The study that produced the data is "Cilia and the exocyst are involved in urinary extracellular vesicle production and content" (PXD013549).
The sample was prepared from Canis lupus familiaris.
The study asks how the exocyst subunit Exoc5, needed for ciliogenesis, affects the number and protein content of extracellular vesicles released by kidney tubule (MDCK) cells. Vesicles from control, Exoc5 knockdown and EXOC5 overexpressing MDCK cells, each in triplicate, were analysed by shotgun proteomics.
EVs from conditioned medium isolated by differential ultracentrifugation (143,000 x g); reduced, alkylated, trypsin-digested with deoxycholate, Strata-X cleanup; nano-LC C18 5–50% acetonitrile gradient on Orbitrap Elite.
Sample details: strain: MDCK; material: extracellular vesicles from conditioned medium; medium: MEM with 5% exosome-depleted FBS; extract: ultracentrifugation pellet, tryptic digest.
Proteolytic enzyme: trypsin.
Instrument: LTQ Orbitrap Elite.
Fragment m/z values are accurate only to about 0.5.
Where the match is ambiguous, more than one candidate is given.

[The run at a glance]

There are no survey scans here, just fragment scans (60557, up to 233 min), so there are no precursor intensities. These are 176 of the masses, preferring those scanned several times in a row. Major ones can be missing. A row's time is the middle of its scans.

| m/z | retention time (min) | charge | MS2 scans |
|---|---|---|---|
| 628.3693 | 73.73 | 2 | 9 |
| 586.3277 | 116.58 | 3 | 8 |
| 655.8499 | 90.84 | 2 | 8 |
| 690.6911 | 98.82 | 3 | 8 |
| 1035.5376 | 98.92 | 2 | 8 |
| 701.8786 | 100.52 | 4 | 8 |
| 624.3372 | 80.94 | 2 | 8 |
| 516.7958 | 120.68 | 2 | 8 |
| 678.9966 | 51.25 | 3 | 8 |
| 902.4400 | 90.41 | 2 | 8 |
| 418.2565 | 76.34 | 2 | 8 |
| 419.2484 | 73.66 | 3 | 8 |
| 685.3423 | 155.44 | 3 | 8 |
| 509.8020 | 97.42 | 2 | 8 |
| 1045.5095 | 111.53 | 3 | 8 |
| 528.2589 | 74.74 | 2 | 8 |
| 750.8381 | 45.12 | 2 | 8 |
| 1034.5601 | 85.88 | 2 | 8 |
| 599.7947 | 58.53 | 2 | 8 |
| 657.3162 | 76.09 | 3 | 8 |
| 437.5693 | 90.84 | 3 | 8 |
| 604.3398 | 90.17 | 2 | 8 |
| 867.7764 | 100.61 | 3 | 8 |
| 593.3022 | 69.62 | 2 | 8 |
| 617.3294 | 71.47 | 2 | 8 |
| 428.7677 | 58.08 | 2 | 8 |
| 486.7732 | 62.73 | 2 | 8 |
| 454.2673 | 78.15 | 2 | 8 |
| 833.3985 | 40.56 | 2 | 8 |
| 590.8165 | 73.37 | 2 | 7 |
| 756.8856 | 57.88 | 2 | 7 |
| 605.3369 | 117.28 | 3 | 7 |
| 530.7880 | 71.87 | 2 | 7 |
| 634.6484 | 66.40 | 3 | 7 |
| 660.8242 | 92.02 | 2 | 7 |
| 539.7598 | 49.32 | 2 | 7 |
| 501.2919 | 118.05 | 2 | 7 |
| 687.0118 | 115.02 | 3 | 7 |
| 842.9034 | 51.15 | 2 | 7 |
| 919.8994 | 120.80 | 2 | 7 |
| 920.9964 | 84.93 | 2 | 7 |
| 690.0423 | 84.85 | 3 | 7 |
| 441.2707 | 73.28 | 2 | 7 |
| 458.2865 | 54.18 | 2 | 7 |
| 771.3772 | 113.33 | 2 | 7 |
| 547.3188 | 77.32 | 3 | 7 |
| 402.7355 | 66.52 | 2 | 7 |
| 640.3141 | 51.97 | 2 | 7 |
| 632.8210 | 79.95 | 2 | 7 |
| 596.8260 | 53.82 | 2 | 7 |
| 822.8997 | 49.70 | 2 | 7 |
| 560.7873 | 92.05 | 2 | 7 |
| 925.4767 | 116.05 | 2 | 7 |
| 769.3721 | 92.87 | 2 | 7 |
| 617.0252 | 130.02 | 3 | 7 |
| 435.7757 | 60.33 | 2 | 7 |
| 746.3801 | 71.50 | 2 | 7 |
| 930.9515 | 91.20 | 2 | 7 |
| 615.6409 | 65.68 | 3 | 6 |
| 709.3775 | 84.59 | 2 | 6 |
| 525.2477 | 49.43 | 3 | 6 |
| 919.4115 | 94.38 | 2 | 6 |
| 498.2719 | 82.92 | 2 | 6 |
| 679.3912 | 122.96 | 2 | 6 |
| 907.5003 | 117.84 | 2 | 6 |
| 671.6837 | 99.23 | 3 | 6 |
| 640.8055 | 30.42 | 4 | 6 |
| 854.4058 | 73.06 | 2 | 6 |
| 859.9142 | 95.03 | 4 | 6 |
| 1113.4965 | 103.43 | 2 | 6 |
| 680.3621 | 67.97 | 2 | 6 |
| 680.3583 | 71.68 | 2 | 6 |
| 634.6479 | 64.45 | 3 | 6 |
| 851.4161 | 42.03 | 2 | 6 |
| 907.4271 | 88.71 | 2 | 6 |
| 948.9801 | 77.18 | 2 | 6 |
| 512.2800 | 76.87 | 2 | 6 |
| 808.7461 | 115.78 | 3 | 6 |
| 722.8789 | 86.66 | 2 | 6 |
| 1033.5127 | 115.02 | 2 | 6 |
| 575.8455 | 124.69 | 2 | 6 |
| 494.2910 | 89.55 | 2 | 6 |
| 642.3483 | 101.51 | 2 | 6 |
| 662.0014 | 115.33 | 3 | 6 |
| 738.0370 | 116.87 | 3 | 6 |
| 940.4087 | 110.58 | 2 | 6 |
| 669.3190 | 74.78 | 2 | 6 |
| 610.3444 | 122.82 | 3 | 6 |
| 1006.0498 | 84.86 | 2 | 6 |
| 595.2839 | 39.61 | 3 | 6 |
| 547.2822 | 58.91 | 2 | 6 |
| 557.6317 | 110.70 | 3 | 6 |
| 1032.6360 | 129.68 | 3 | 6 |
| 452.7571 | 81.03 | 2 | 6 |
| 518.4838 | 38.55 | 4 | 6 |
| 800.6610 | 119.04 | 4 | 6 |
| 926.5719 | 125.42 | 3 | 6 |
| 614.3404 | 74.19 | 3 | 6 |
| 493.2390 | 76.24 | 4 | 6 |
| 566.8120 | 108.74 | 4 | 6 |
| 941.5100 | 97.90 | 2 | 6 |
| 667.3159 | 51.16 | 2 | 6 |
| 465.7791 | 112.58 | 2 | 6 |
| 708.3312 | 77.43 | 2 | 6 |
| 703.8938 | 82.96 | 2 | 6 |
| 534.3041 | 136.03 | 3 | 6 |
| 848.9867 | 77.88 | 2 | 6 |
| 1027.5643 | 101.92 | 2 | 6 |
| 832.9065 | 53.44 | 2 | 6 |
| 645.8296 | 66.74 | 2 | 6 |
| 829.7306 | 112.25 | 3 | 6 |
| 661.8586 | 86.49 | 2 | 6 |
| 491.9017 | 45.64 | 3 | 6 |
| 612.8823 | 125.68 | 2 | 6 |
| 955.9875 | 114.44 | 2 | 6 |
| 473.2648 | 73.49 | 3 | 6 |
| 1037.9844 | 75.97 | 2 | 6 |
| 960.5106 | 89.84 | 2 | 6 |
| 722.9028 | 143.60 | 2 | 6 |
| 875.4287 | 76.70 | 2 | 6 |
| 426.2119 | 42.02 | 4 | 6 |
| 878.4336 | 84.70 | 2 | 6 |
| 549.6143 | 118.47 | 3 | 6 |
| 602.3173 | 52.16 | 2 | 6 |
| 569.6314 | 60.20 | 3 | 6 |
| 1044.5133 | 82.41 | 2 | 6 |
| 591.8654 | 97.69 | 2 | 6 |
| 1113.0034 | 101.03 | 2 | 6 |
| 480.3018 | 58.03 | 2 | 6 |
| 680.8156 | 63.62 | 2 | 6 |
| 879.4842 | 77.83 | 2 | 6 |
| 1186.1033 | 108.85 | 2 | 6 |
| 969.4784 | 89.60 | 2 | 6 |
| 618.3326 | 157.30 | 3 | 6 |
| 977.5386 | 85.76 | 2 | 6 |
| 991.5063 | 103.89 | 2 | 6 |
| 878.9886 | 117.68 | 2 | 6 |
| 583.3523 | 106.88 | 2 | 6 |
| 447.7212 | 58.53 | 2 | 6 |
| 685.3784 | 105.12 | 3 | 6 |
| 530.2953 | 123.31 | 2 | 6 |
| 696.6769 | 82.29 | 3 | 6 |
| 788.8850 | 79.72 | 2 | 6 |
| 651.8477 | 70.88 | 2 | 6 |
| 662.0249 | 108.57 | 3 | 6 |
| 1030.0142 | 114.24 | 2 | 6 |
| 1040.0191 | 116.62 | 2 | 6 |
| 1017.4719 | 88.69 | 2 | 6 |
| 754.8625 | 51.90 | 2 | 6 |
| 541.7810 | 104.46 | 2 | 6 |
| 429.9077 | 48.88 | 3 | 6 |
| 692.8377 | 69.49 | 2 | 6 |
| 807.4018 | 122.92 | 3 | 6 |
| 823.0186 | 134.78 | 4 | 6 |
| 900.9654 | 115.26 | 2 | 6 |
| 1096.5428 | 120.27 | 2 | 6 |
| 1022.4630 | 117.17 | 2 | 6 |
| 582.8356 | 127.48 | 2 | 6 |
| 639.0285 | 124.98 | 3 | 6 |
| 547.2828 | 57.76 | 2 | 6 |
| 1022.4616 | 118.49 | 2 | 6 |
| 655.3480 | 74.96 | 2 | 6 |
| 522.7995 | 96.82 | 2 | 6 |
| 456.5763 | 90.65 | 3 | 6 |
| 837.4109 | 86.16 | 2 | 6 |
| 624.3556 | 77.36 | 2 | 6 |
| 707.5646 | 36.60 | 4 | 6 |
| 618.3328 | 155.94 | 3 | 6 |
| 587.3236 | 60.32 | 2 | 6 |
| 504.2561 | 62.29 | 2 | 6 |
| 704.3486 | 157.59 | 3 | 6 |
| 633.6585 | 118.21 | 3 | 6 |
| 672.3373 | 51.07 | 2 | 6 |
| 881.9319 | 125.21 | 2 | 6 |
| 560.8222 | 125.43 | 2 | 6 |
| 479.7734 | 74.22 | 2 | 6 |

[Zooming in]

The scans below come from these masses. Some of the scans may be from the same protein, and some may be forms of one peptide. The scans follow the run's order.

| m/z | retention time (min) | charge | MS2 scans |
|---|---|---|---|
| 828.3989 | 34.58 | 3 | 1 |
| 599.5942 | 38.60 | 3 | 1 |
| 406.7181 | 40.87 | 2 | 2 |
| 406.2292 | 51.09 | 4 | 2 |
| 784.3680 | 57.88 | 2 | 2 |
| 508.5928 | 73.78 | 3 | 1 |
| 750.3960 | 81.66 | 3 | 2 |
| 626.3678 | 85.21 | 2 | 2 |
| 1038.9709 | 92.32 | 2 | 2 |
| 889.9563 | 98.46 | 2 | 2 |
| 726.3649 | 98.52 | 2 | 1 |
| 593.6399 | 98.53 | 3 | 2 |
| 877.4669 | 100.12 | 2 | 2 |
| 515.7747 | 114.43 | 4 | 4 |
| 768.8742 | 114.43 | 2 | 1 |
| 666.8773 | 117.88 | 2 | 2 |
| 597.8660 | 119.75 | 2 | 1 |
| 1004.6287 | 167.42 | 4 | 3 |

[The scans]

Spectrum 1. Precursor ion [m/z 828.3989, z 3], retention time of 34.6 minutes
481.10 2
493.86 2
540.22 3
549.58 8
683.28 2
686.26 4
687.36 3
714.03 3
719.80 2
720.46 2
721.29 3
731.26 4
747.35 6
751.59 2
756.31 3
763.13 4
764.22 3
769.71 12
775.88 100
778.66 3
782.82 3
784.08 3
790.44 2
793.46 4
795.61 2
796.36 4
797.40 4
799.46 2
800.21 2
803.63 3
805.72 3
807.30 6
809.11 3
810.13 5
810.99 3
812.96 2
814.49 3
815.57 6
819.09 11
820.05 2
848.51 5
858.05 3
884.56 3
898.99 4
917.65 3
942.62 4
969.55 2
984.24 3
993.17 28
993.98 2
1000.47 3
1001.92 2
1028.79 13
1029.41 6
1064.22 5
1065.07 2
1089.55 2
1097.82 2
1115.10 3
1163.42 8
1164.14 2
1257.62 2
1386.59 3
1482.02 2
Annotated peaks: 814.49 y9, 1000.47 y11, 549.58 y12²⁺, 848.51 y17²⁺, 898.99 y18²⁺, 942.62 y19²⁺, 993.17 y20²⁺, 1028.79 y21²⁺, 1064.22 y22²⁺, 775.88 y24³⁺, 1257.62 b13, 1386.59 b14, 769.71 y24-H2O³⁺
Best candidate: SAPTAATSTSPREEPGEKGGPGEGGR
Assignment confidence: 0.99
Protein: Jupiter microtubule associated homolog 2 (JPT2, A0A8C0RVW9)

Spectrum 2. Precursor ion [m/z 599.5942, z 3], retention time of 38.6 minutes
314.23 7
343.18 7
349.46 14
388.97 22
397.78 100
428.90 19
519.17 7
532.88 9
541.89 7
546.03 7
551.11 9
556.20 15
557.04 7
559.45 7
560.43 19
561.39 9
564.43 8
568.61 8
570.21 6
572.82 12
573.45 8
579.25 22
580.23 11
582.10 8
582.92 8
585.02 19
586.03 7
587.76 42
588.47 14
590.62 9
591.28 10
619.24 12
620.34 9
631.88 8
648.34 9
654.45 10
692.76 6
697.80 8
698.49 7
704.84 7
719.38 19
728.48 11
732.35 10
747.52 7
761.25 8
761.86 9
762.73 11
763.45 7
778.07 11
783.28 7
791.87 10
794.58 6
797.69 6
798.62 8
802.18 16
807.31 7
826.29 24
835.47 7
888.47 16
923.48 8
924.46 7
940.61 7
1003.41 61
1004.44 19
Annotated peaks: 560.43 y4, 349.46 y5²⁺, 794.58 y6, 397.78 y6²⁺, 556.20 y9²⁺, 728.48 y12²⁺, 802.18 y13²⁺, 888.47 b7, 1003.41 b8, 619.24 b10²⁺, 826.29 b13²⁺, 314.23 a2, 551.11 b9²⁺ or b13³⁺, 561.39 y4+i, 1004.44 b8+i
Best candidate: [Carbamidomethyl]-HFESQSDDPHFHEK
Assignment confidence: 0.80
Other candidates: H[Carbamidomethyl]FESQSDDPHFHEK (confidence 0.05)
The peaks do not settle the modification site.
Protein: Caspase 7 (A0A8C0TE86)

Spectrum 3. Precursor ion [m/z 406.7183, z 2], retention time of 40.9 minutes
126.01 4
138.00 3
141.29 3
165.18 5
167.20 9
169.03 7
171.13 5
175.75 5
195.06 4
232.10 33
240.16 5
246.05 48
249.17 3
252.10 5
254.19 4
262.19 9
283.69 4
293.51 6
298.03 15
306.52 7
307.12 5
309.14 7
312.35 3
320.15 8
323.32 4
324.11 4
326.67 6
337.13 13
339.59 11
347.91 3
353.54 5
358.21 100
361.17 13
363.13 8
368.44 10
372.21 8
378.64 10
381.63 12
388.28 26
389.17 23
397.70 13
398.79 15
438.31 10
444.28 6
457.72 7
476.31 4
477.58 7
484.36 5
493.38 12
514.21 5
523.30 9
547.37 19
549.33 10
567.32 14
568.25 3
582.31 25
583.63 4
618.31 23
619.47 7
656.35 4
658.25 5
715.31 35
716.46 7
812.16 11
Annotated peaks: -
Best candidate: unassigned

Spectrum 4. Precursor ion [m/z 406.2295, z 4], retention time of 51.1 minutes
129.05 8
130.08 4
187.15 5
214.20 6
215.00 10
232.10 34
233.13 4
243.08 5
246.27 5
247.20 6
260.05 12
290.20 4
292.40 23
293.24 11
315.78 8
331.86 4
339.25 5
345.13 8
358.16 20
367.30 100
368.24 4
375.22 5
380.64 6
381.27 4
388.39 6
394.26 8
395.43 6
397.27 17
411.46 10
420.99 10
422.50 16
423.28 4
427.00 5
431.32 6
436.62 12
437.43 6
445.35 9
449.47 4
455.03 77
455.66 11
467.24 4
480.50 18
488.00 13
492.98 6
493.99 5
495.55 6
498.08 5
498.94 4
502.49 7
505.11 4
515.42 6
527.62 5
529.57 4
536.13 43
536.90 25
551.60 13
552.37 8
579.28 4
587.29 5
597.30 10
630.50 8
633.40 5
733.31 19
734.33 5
Annotated peaks: 345.13 y3, 579.28 y5, 733.31 y7, 367.30 y7²⁺, 431.32 y8²⁺, 536.13 y10²⁺, 455.03 y12³⁺, 260.05 b2, 445.35 b7²⁺, 630.50 b11-H2O²⁺, 232.10 a2, 358.16 y10³⁺ or y7-H2O²⁺, 488.00 y9²⁺ or y13³⁺, 734.33 y7+i
Best candidate: C[Carbamidomethyl]VYKPLQPGPHVVK
Assignment confidence: 0.99
Protein: Filamin B (FLNB, A0A8C0PEU4)

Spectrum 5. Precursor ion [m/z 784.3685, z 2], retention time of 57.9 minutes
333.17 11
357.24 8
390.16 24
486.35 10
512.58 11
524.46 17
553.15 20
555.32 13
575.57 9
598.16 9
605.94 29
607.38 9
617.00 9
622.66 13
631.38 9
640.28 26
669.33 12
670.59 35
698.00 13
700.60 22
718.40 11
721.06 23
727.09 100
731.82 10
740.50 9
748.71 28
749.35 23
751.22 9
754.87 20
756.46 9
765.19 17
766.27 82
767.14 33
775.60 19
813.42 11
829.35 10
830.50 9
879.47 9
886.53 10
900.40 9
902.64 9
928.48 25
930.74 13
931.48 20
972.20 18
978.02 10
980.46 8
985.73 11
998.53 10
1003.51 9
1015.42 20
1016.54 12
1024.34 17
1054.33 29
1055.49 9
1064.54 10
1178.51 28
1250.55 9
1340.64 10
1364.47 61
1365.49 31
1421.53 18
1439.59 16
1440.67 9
Annotated peaks: 333.17 y3, 390.16 y4, 553.15 y5, 640.28 y6, 1024.34 y9, 605.94 y11²⁺, 670.59 y12²⁺, 727.09 y13²⁺, 829.35 b7, 928.48 b8, 1015.42 b9, 1178.51 b10, 1364.47 b12, 1421.53 b13, 775.60 prec-H2O²⁺, 1016.54 b9+i, 1365.49 b12+i
Best candidate: DLEGEREVSYGEGK
Assignment confidence: 0.99
Protein: Ras-related protein Rap-2 (RAP2B, A0A8C0SY13)

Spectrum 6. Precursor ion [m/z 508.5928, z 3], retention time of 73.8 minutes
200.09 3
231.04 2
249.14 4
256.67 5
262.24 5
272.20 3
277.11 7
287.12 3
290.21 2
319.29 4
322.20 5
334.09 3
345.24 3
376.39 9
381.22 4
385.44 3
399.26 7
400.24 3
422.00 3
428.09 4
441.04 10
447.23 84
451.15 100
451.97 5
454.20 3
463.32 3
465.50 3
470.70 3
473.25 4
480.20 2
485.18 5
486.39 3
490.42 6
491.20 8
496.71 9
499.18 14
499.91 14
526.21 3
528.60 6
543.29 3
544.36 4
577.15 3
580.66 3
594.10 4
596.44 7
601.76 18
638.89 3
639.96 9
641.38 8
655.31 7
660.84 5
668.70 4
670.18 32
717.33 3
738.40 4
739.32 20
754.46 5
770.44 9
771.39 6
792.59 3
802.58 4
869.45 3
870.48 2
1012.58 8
Annotated peaks: 262.24 y2, 399.26 y3, 641.38 y5, 770.44 y6, 869.45 y7, 601.76 y10²⁺, 670.18 y11²⁺, 447.23 y11³⁺, 322.20 b3, 655.31 b6, 754.46 b7, 1012.58 b9, 381.22 y3-H2O
Best candidate: ALHFDAVEEIHSR
Assignment confidence: 0.99
Protein: Serpin domain-containing protein (A0A8C0T3N9)

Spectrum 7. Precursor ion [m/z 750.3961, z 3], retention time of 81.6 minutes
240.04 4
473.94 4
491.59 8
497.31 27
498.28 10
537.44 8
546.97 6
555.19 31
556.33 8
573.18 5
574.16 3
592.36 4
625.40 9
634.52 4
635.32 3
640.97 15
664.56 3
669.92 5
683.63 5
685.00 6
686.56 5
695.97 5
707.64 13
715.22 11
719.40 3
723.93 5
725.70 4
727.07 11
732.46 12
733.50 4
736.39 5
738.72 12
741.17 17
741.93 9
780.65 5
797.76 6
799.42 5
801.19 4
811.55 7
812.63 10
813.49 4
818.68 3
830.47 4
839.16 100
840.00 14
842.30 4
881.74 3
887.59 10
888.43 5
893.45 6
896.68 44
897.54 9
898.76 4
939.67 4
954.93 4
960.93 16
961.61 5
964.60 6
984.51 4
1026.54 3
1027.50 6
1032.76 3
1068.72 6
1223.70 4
Annotated peaks: 497.31 y4, 625.40 y5, 811.55 y6, 939.67 y7, 1026.54 y8, 634.52 y11²⁺, 669.92 y12²⁺, 839.16 y15²⁺, 896.68 y16²⁺, 960.93 y17²⁺, 640.97 y17³⁺, 707.64 y19³⁺, 573.18 b5, 1223.70 b12, 887.59 y16-H2O²⁺, 893.45 b8-H2O, 498.28 y4+i
Best candidate: EAEKDPQLAAGLSQWKPQPR
Assignment confidence: 0.99
Protein: Uncharacterized protein (A0A8C0MF00)

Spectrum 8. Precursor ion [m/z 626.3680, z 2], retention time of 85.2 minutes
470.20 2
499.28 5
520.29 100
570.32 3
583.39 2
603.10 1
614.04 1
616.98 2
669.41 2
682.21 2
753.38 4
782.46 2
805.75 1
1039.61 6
Annotated peaks: 499.28 y5, 570.32 y6, 669.41 y7, 782.46 y8, 1039.61 y10, 520.29 y10²⁺, 470.20 b4, 583.39 b5, 753.38 b7
Best candidate: IVPC[Carbamidomethyl]LVAPVAGR
Assignment confidence: 0.90
Protein: Filamin B (FLNB, A0A8C0PEU4)

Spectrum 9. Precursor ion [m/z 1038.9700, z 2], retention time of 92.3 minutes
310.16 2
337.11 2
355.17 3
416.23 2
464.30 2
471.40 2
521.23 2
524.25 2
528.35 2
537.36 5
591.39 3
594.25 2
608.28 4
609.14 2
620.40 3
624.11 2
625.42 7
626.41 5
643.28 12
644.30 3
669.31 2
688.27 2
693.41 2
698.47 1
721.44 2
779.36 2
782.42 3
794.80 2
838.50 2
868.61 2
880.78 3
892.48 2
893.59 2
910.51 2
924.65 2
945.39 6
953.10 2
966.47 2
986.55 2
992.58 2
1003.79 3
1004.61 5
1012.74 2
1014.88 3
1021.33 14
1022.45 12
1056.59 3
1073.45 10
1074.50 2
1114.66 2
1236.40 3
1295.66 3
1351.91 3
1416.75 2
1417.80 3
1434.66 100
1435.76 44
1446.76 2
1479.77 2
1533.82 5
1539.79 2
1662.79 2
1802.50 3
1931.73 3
Annotated peaks: 537.36 y4, 782.42 y6, 945.39 y7, 1073.45 y8, 1236.40 y9, 669.31 y10²⁺, 1434.66 y11, 1533.82 y12, 953.10 y15²⁺, 416.23 b4, 643.28 b6, 1004.61 b9, 1295.66 b11, 1056.59 y8-NH3, 1417.80 y11-NH3, 625.42 b6-H2O, 986.55 b9-H2O, 1114.66 b10-H2O, 644.30 b6+i, 1074.50 y8+i, 1435.76 y11+i
Best candidate: TAQDQVPTYQYNMNFEK
Assignment confidence: 0.99
Protein: Caspase 7 (A0A8C0TE86)

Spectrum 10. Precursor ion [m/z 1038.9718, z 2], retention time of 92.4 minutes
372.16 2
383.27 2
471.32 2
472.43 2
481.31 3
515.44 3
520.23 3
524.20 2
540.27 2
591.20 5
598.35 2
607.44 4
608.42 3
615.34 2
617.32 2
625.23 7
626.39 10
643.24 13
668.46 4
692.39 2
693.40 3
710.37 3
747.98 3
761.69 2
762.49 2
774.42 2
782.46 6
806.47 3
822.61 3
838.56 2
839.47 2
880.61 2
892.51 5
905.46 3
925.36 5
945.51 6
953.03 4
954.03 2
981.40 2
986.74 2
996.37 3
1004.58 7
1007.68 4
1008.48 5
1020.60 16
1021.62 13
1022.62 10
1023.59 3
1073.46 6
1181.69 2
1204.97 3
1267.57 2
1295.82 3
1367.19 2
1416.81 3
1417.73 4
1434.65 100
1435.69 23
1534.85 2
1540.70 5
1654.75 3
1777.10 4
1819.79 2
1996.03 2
The same precursor as scan 9 and at about the same time. The peaks in common include that scan's b6, b9, b11, y6, y7, y8, y11 and y15²⁺.
Annotated peaks: 668.46 y5, 782.46 y6, 945.51 y7, 1073.46 y8, 1434.65 y11, 953.03 y15²⁺, 643.24 b6, 1004.58 b9, 1295.82 b11, 1540.70 b13, 1654.75 b14, 520.23 y4-NH3, 1416.81 y11-H2O, 1417.73 y11-NH3, 625.23 b6-H2O, 626.39 b6-NH3, 986.74 b9-H2O, 615.34 a6, 1435.69 y11+i
Best candidate: TAQDQVPTYQYNMNFEK
Assignment confidence: 0.99
Protein: Caspase 7 (A0A8C0TE86)

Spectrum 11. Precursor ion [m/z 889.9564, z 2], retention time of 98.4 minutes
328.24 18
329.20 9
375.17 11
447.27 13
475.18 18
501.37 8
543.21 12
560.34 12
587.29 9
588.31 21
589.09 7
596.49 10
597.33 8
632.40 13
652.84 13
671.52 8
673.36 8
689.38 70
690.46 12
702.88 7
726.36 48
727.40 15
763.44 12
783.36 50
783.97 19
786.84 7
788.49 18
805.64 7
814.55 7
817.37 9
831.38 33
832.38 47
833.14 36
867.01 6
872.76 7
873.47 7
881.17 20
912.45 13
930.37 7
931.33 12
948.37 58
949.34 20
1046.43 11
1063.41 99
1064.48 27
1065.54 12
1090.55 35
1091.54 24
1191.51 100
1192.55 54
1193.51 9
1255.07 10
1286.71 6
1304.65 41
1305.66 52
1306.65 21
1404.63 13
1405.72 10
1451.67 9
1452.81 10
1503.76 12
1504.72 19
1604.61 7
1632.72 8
Annotated peaks: 375.17 y3, 632.40 y5, 689.38 y6, 788.49 y7, 948.37 y8, 1063.41 y9, 1191.51 y10, 596.49 y10²⁺, 1304.65 y11, 652.84 y11²⁺, 1451.67 y12, 726.36 y12²⁺, 783.36 y13²⁺, 832.38 y14²⁺, 328.24 b3, 475.18 b4, 588.31 b5, 831.38 b7, 1090.55 b9, 1404.63 b12, 702.88 b12²⁺, 1503.76 b13, 1632.72 b14, 930.37 y8-H2O, 931.33 y8-NH3, 1046.43 y9-NH3, 587.29 y10-H2O²⁺, 1286.71 y11-H2O, 814.55 b7-NH3, 447.27 a4, 560.34 a5, 881.17 prec-H2O²⁺, 690.46 y6+i, 949.34 y8+i, 1064.48 y9+i, 1091.54 b9+i, 1192.55 y10+i, 1405.72 b12+i, 1452.81 y12+i
Best candidate: DVLFLKDC[Carbamidomethyl]VGQEVEK
Assignment confidence: 0.99
Protein: Phosphoglycerate kinase (PGK1, A0A8C0Z0K4)

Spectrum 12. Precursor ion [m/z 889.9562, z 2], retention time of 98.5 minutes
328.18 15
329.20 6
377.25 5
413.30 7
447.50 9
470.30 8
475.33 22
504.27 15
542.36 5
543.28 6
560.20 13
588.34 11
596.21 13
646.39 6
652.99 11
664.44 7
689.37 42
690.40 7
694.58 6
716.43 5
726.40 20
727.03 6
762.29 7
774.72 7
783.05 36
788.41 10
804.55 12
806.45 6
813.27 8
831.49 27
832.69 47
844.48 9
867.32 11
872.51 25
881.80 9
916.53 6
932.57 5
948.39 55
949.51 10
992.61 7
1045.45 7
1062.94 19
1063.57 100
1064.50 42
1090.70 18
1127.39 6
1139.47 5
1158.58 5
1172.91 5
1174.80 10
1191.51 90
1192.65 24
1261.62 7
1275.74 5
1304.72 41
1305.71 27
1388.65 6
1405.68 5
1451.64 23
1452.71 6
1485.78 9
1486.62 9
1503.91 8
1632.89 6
The same precursor as scan 11 and at about the same time. Recurring here: scan 11's y10, y10²⁺, y11, y11²⁺, y12, y12²⁺, y13²⁺ and y14²⁺.
Annotated peaks: 504.27 y4, 689.37 y6, 788.41 y7, 948.39 y8, 1063.57 y9, 1191.51 y10, 596.21 y10²⁺, 1304.72 y11, 652.99 y11²⁺, 1451.64 y12, 726.40 y12²⁺, 783.05 y13²⁺, 832.69 y14²⁺, 328.18 b3, 475.33 b4, 588.34 b5, 716.43 b6, 831.49 b7, 1090.70 b9, 1275.74 b11, 1503.91 b13, 1632.89 b14, 1045.45 y9-H2O, 813.27 b7-H2O, 1485.78 b13-H2O, 1486.62 b13-NH3, 560.20 a5, 881.80 prec-NH3²⁺, 690.40 y6+i, 949.51 y8+i, 1064.50 y9+i, 1192.65 y10+i, 1305.71 y11+i, 1452.71 y12+i
Best candidate: DVLFLKDC[Carbamidomethyl]VGQEVEK
Assignment confidence: 0.99
Protein: Phosphoglycerate kinase (PGK1, A0A8C0Z0K4)

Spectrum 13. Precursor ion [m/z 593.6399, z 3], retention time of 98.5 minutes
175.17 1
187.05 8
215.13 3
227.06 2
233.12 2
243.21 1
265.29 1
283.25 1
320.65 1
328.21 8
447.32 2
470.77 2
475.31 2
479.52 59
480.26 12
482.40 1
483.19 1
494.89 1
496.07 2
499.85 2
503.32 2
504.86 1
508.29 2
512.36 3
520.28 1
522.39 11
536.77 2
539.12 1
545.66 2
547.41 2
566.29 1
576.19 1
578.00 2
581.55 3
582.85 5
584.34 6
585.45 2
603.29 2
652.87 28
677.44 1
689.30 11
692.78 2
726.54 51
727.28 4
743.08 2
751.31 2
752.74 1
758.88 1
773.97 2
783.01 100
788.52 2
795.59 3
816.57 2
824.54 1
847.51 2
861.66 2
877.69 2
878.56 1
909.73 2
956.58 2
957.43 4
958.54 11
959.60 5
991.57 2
The same neutral mass as scan 12, in a different charge state and at about the same time. Shared peaks include that scan's b3, b4, y6, y11²⁺, y12²⁺ and y13²⁺.
Annotated peaks: 689.30 y6, 652.87 y11²⁺, 726.54 y12²⁺, 783.01 y13²⁺, 522.39 y13³⁺, 215.13 b2, 328.21 b3, 475.31 b4, 187.05 a2
Best candidate: DVLFLKDC[Carbamidomethyl]VGQEVEK
Assignment confidence: 0.99
Protein: Phosphoglycerate kinase (PGK1, A0A8C0Z0K4)

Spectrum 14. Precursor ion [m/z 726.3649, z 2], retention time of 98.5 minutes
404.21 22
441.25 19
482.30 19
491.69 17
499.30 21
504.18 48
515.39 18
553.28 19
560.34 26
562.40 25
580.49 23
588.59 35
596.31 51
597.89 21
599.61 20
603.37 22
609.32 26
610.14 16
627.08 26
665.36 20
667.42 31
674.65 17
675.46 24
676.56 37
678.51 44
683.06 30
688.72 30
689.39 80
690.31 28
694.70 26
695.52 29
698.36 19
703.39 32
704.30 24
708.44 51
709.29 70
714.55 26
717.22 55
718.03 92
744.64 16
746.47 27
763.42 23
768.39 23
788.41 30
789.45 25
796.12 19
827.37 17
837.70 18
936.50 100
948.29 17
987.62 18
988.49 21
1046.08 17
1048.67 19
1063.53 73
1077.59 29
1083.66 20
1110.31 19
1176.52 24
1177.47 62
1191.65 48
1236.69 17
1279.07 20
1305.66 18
Compared with scan 12, this peptide measures about 327.18 Da lighter. The peaks in common include that scan's y6, y7, y9, y10 and y10²⁺. Shifted by that mass: that scan's b9 to 763.42 (b6 here), b13 to 1176.52 (b10 here), b14 to 1305.66 (b11 here).
Annotated peaks: 689.39 y6, 788.41 y7, 1063.53 y9, 1191.65 y10, 596.31 y10²⁺, 763.42 b6, 1077.59 b9, 1176.52 b10, 1305.66 b11, 746.47 b6-NH3, 504.18 y4 or b4, 717.22 prec-H2O²⁺, 690.31 y6+i
Best candidate: FLKDC[Carbamidomethyl]VGQEVEK
Assignment confidence: 0.99
Protein: Phosphoglycerate kinase (PGK1, A0A8C0Z0K4)

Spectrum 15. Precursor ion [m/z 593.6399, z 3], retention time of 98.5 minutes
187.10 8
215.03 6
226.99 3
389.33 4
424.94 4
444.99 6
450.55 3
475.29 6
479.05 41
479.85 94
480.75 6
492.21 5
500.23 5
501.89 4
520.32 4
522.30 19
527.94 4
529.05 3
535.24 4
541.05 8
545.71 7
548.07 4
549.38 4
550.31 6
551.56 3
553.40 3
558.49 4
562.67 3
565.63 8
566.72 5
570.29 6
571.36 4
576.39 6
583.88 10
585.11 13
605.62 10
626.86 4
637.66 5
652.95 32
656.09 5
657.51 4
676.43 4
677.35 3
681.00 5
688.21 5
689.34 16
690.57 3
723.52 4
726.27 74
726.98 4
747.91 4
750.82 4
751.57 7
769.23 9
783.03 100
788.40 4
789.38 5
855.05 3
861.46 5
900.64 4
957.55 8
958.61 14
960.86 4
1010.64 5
The same precursor as scan 13 and at about the same time. Recurring here: scan 13's b2, b4, y6, y11²⁺, y12²⁺, y13²⁺ and y13³⁺.
Annotated peaks: 689.34 y6, 788.40 y7, 652.95 y11²⁺, 726.27 y12²⁺, 783.03 y13²⁺, 522.30 y13³⁺, 215.03 b2, 475.29 b4, 570.29 b5-H2O, 187.10 a2
Best candidate: DVLFLKDC[Carbamidomethyl]VGQEVEK
Assignment confidence: 0.90
Protein: Phosphoglycerate kinase (PGK1, A0A8C0Z0K4)

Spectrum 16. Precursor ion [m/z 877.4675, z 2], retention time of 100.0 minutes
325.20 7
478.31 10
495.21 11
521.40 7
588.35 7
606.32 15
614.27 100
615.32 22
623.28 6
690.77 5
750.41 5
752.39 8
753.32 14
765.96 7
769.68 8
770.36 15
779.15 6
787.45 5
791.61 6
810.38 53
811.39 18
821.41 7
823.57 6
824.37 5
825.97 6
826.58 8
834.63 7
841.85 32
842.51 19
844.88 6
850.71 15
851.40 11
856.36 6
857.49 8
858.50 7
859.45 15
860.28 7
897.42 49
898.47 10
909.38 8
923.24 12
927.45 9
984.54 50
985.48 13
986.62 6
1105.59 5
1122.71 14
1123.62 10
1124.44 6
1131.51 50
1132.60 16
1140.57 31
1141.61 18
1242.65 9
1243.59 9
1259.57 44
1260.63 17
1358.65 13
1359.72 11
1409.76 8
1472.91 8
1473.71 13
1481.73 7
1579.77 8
Annotated peaks: 614.27 y6, 810.38 y8, 897.42 y9, 984.54 y10, 1131.51 y11, 1259.57 y12, 1358.65 y13, 841.85 y16²⁺, 495.21 b5, 623.28 b6, 770.36 b7, 857.49 b8, 1140.57 b11, 1409.76 b14, 1579.77 b16, 1242.65 y12-NH3, 478.31 b5-NH3, 606.32 b6-NH3, 752.39 b7-H2O, 753.32 b7-NH3, 927.45 b9-NH3, 615.32 y6+i, 811.39 y8+i, 898.47 y9+i, 985.48 y10+i, 1132.60 y11+i, 1141.61 b11+i, 1243.59 y12-NH3+i, 1260.63 y12+i, 1359.72 y13+i
Best candidate: APLNVQFSSPVPGDAVR
Assignment confidence: 0.99
Protein: Filamin B (FLNB, A0A8C0PEU4)

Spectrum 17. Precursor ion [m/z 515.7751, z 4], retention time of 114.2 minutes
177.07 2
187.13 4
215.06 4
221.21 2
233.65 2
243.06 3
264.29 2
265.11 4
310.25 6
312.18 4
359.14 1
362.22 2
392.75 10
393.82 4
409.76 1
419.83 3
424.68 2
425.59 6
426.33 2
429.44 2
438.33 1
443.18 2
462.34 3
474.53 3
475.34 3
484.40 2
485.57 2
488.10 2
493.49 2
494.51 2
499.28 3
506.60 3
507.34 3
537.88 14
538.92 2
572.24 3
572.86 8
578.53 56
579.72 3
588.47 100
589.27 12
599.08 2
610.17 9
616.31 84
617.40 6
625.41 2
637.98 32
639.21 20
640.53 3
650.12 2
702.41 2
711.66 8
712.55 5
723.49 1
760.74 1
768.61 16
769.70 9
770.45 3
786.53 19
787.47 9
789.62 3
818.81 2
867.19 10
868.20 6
Annotated peaks: 484.40 y4, 537.88 y9²⁺, 588.47 y10²⁺, 392.75 y10³⁺, 637.98 y11²⁺, 711.66 y12²⁺, 867.19 y15²⁺, 578.53 y15³⁺, 616.31 y16³⁺, 215.06 b2, 786.53 b7, 610.17 y16-H2O³⁺, 310.25 b3-H2O, 187.13 a2, 768.61 b7-H2O or y13²⁺, 787.47 b7+i
Best candidate: ITLPVDFVTAEKFDEHAK
Assignment confidence: 0.99
Protein: Phosphoglycerate kinase (PGK1, A0A8C0Z0K4)

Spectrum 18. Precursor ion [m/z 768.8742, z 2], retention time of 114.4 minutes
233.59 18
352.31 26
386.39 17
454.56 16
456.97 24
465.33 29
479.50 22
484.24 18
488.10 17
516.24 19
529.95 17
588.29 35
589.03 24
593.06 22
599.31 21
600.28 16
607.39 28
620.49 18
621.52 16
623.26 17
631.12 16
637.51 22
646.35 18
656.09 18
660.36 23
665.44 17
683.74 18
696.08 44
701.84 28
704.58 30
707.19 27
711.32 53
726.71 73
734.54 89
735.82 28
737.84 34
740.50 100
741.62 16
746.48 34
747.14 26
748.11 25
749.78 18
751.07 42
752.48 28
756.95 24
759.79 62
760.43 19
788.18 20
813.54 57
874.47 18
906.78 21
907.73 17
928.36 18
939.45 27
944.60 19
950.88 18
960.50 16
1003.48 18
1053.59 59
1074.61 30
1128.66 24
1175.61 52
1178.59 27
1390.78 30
Compared with scan 17, the neutral mass is about 523.34 Da lighter. Recurring here: that scan's y4, y10²⁺ and y12²⁺.
Annotated peaks: 484.24 y4, 599.31 y5, 746.48 y6, 874.47 y7, 1003.48 y8, 1074.61 y9, 1175.61 y10, 588.29 y10²⁺, 711.32 y12²⁺, 1053.59 b9, 660.36 b11²⁺, 1390.78 b12, 696.08 b12²⁺, 516.24 b5-H2O, 759.79 prec-H2O²⁺
Best candidate: DFVTAEKFDEHAK
Assignment confidence: 0.99
Protein: Phosphoglycerate kinase (PGK1, A0A8C0Z0K4)

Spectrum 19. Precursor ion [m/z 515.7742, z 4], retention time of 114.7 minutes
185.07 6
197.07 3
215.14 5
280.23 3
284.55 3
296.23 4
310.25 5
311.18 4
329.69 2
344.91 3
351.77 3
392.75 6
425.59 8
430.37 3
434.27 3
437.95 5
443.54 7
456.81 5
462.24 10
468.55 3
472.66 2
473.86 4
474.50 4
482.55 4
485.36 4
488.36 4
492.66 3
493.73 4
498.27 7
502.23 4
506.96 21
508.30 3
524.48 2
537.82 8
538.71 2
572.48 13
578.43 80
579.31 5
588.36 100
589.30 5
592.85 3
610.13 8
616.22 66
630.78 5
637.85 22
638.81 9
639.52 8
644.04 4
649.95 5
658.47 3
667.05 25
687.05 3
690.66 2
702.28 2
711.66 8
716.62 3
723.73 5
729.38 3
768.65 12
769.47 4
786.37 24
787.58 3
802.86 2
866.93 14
Same precursor as scan 17 and at about the same time. The peaks in common include scan 17's b2, b7, y10²⁺, y11²⁺, y15²⁺, y15³⁺ and y16³⁺.
Annotated peaks: 588.36 y10²⁺, 637.85 y11²⁺, 866.93 y15²⁺, 578.43 y15³⁺, 616.22 y16³⁺, 215.14 b2, 524.48 b5, 639.52 b6, 786.37 b7, 572.48 y15-H2O³⁺, 768.65 b7-H2O or y13²⁺
Best candidate: ITLPVDFVTAEKFDEHAK
Assignment confidence: 0.99
Protein: Phosphoglycerate kinase (PGK1, A0A8C0Z0K4)

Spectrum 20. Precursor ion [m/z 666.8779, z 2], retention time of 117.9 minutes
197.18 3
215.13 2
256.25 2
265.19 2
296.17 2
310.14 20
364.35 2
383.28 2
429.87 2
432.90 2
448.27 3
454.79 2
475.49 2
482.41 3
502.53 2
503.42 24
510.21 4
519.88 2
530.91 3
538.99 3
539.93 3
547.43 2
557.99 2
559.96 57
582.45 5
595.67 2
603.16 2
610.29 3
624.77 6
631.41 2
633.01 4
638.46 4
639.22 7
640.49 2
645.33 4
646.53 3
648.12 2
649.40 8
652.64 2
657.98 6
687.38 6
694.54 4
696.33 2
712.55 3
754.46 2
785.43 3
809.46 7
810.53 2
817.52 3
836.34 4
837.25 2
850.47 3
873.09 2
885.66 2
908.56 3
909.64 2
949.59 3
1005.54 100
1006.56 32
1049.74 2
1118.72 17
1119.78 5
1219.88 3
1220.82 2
Annotated peaks: 448.27 y4, 547.43 y5, 694.54 y6, 809.46 y7, 908.56 y8, 1005.54 y9, 503.42 y9²⁺, 1118.72 y10, 559.96 y10²⁺, 197.18 b2-H2O, 310.14 b3-H2O, 657.98 prec-H2O²⁺, 810.53 y7+i, 909.64 y8+i, 1006.56 y9+i, 1119.78 y10+i
Best candidate: ITLPVDFVTAEK
Assignment confidence: 0.99
Protein: Phosphoglycerate kinase (PGK1, A0A8C0Z0K4)

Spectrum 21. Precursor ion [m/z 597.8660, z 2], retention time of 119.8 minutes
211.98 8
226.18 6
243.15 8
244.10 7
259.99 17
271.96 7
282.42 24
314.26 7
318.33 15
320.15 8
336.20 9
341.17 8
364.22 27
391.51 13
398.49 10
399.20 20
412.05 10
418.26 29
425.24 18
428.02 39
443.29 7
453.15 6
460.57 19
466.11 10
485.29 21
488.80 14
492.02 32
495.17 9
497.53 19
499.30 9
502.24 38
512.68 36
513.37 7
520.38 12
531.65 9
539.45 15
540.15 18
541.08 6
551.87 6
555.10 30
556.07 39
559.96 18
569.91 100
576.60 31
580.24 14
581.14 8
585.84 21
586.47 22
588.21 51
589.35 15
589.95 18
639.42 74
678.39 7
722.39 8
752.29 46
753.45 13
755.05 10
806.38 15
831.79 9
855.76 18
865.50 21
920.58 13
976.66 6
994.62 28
Annotated peaks: 502.24 y4, 639.42 y5, 320.15 y5²⁺, 752.29 y6, 865.50 y7, 994.62 y8, 443.29 b4, 556.07 b5, 806.38 b7, 485.29 y4-NH3, 976.66 y8-H2O, 425.24 b4-H2O, 753.45 y6+i
Best candidate: SLEILHILTR
Assignment confidence: 0.99
Protein: Caspase 7 (A0A8C0TE86)

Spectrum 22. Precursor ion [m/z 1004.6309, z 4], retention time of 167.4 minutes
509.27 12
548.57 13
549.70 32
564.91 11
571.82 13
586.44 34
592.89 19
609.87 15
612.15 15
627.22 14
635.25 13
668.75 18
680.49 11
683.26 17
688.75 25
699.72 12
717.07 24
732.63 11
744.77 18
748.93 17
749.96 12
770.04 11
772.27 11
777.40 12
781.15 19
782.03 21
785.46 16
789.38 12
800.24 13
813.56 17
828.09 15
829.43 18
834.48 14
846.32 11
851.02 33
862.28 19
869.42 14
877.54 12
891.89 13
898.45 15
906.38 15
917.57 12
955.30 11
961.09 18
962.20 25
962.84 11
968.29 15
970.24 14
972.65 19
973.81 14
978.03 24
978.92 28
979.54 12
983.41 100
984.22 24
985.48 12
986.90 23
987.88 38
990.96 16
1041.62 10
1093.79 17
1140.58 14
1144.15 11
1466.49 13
Annotated peaks: -
Best candidate: not identified

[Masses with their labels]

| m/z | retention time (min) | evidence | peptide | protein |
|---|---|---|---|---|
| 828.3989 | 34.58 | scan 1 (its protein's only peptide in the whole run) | SAPTAATSTSPREEPGEKGGPGEGGR | JPT2 (rests on one peptide) |
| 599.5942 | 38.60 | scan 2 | [Carbamidomethyl]-HFESQSDDPHFHEK (site uncertain) | Caspase 7 (A0A8C0TE86) |
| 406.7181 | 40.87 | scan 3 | unknown | - |
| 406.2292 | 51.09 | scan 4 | C[Carbamidomethyl]VYKPLQPGPHVVK | FLNB |
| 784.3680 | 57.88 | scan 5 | DLEGEREVSYGEGK | RAP2B |
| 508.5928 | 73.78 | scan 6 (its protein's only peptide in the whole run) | ALHFDAVEEIHSR | Serpin domain-containing protein (A0A8C0T3N9) (rests on one peptide) |
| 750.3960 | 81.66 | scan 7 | EAEKDPQLAAGLSQWKPQPR | Uncharacterized protein (A0A8C0MF00) |
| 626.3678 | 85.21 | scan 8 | IVPC[Carbamidomethyl]LVAPVAGR | FLNB |
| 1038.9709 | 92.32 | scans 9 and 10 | TAQDQVPTYQYNMNFEK | Caspase 7 (A0A8C0TE86) |
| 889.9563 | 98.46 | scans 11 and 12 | DVLFLKDC[Carbamidomethyl]VGQEVEK | PGK1 |
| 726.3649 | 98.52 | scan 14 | FLKDC[Carbamidomethyl]VGQEVEK | PGK1 |
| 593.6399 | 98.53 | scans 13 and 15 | DVLFLKDC[Carbamidomethyl]VGQEVEK | PGK1 |
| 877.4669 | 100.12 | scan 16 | APLNVQFSSPVPGDAVR | FLNB |
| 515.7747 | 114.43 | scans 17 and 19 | ITLPVDFVTAEKFDEHAK | PGK1 |
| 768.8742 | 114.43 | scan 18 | DFVTAEKFDEHAK | PGK1 |
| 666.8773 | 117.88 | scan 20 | ITLPVDFVTAEK | PGK1 |
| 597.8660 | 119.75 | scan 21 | SLEILHILTR | Caspase 7 (A0A8C0TE86) |
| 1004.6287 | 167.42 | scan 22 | unknown | - |

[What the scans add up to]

- Scans 2, 9, 10 and 21: 3 peptides of Caspase 7 (A0A8C0TE86). These scans cover residues 459-475, 664-673 and 681-694 of its 710 residues.
- Scans 4, 8 and 16: 3 peptides of Filamin B (FLNB, A0A8C0PEU4). These scans cover residues 416-429, 878-894 and 988-999 of its 2633 residues.
- Scans 11, 12, 13, 14, 15, 17, 18, 19 and 20: 5 peptides of Phosphoglycerate kinase (PGK1, A0A8C0Z0K4). These scans cover residues 61-75 and 249-266 of its 386 residues.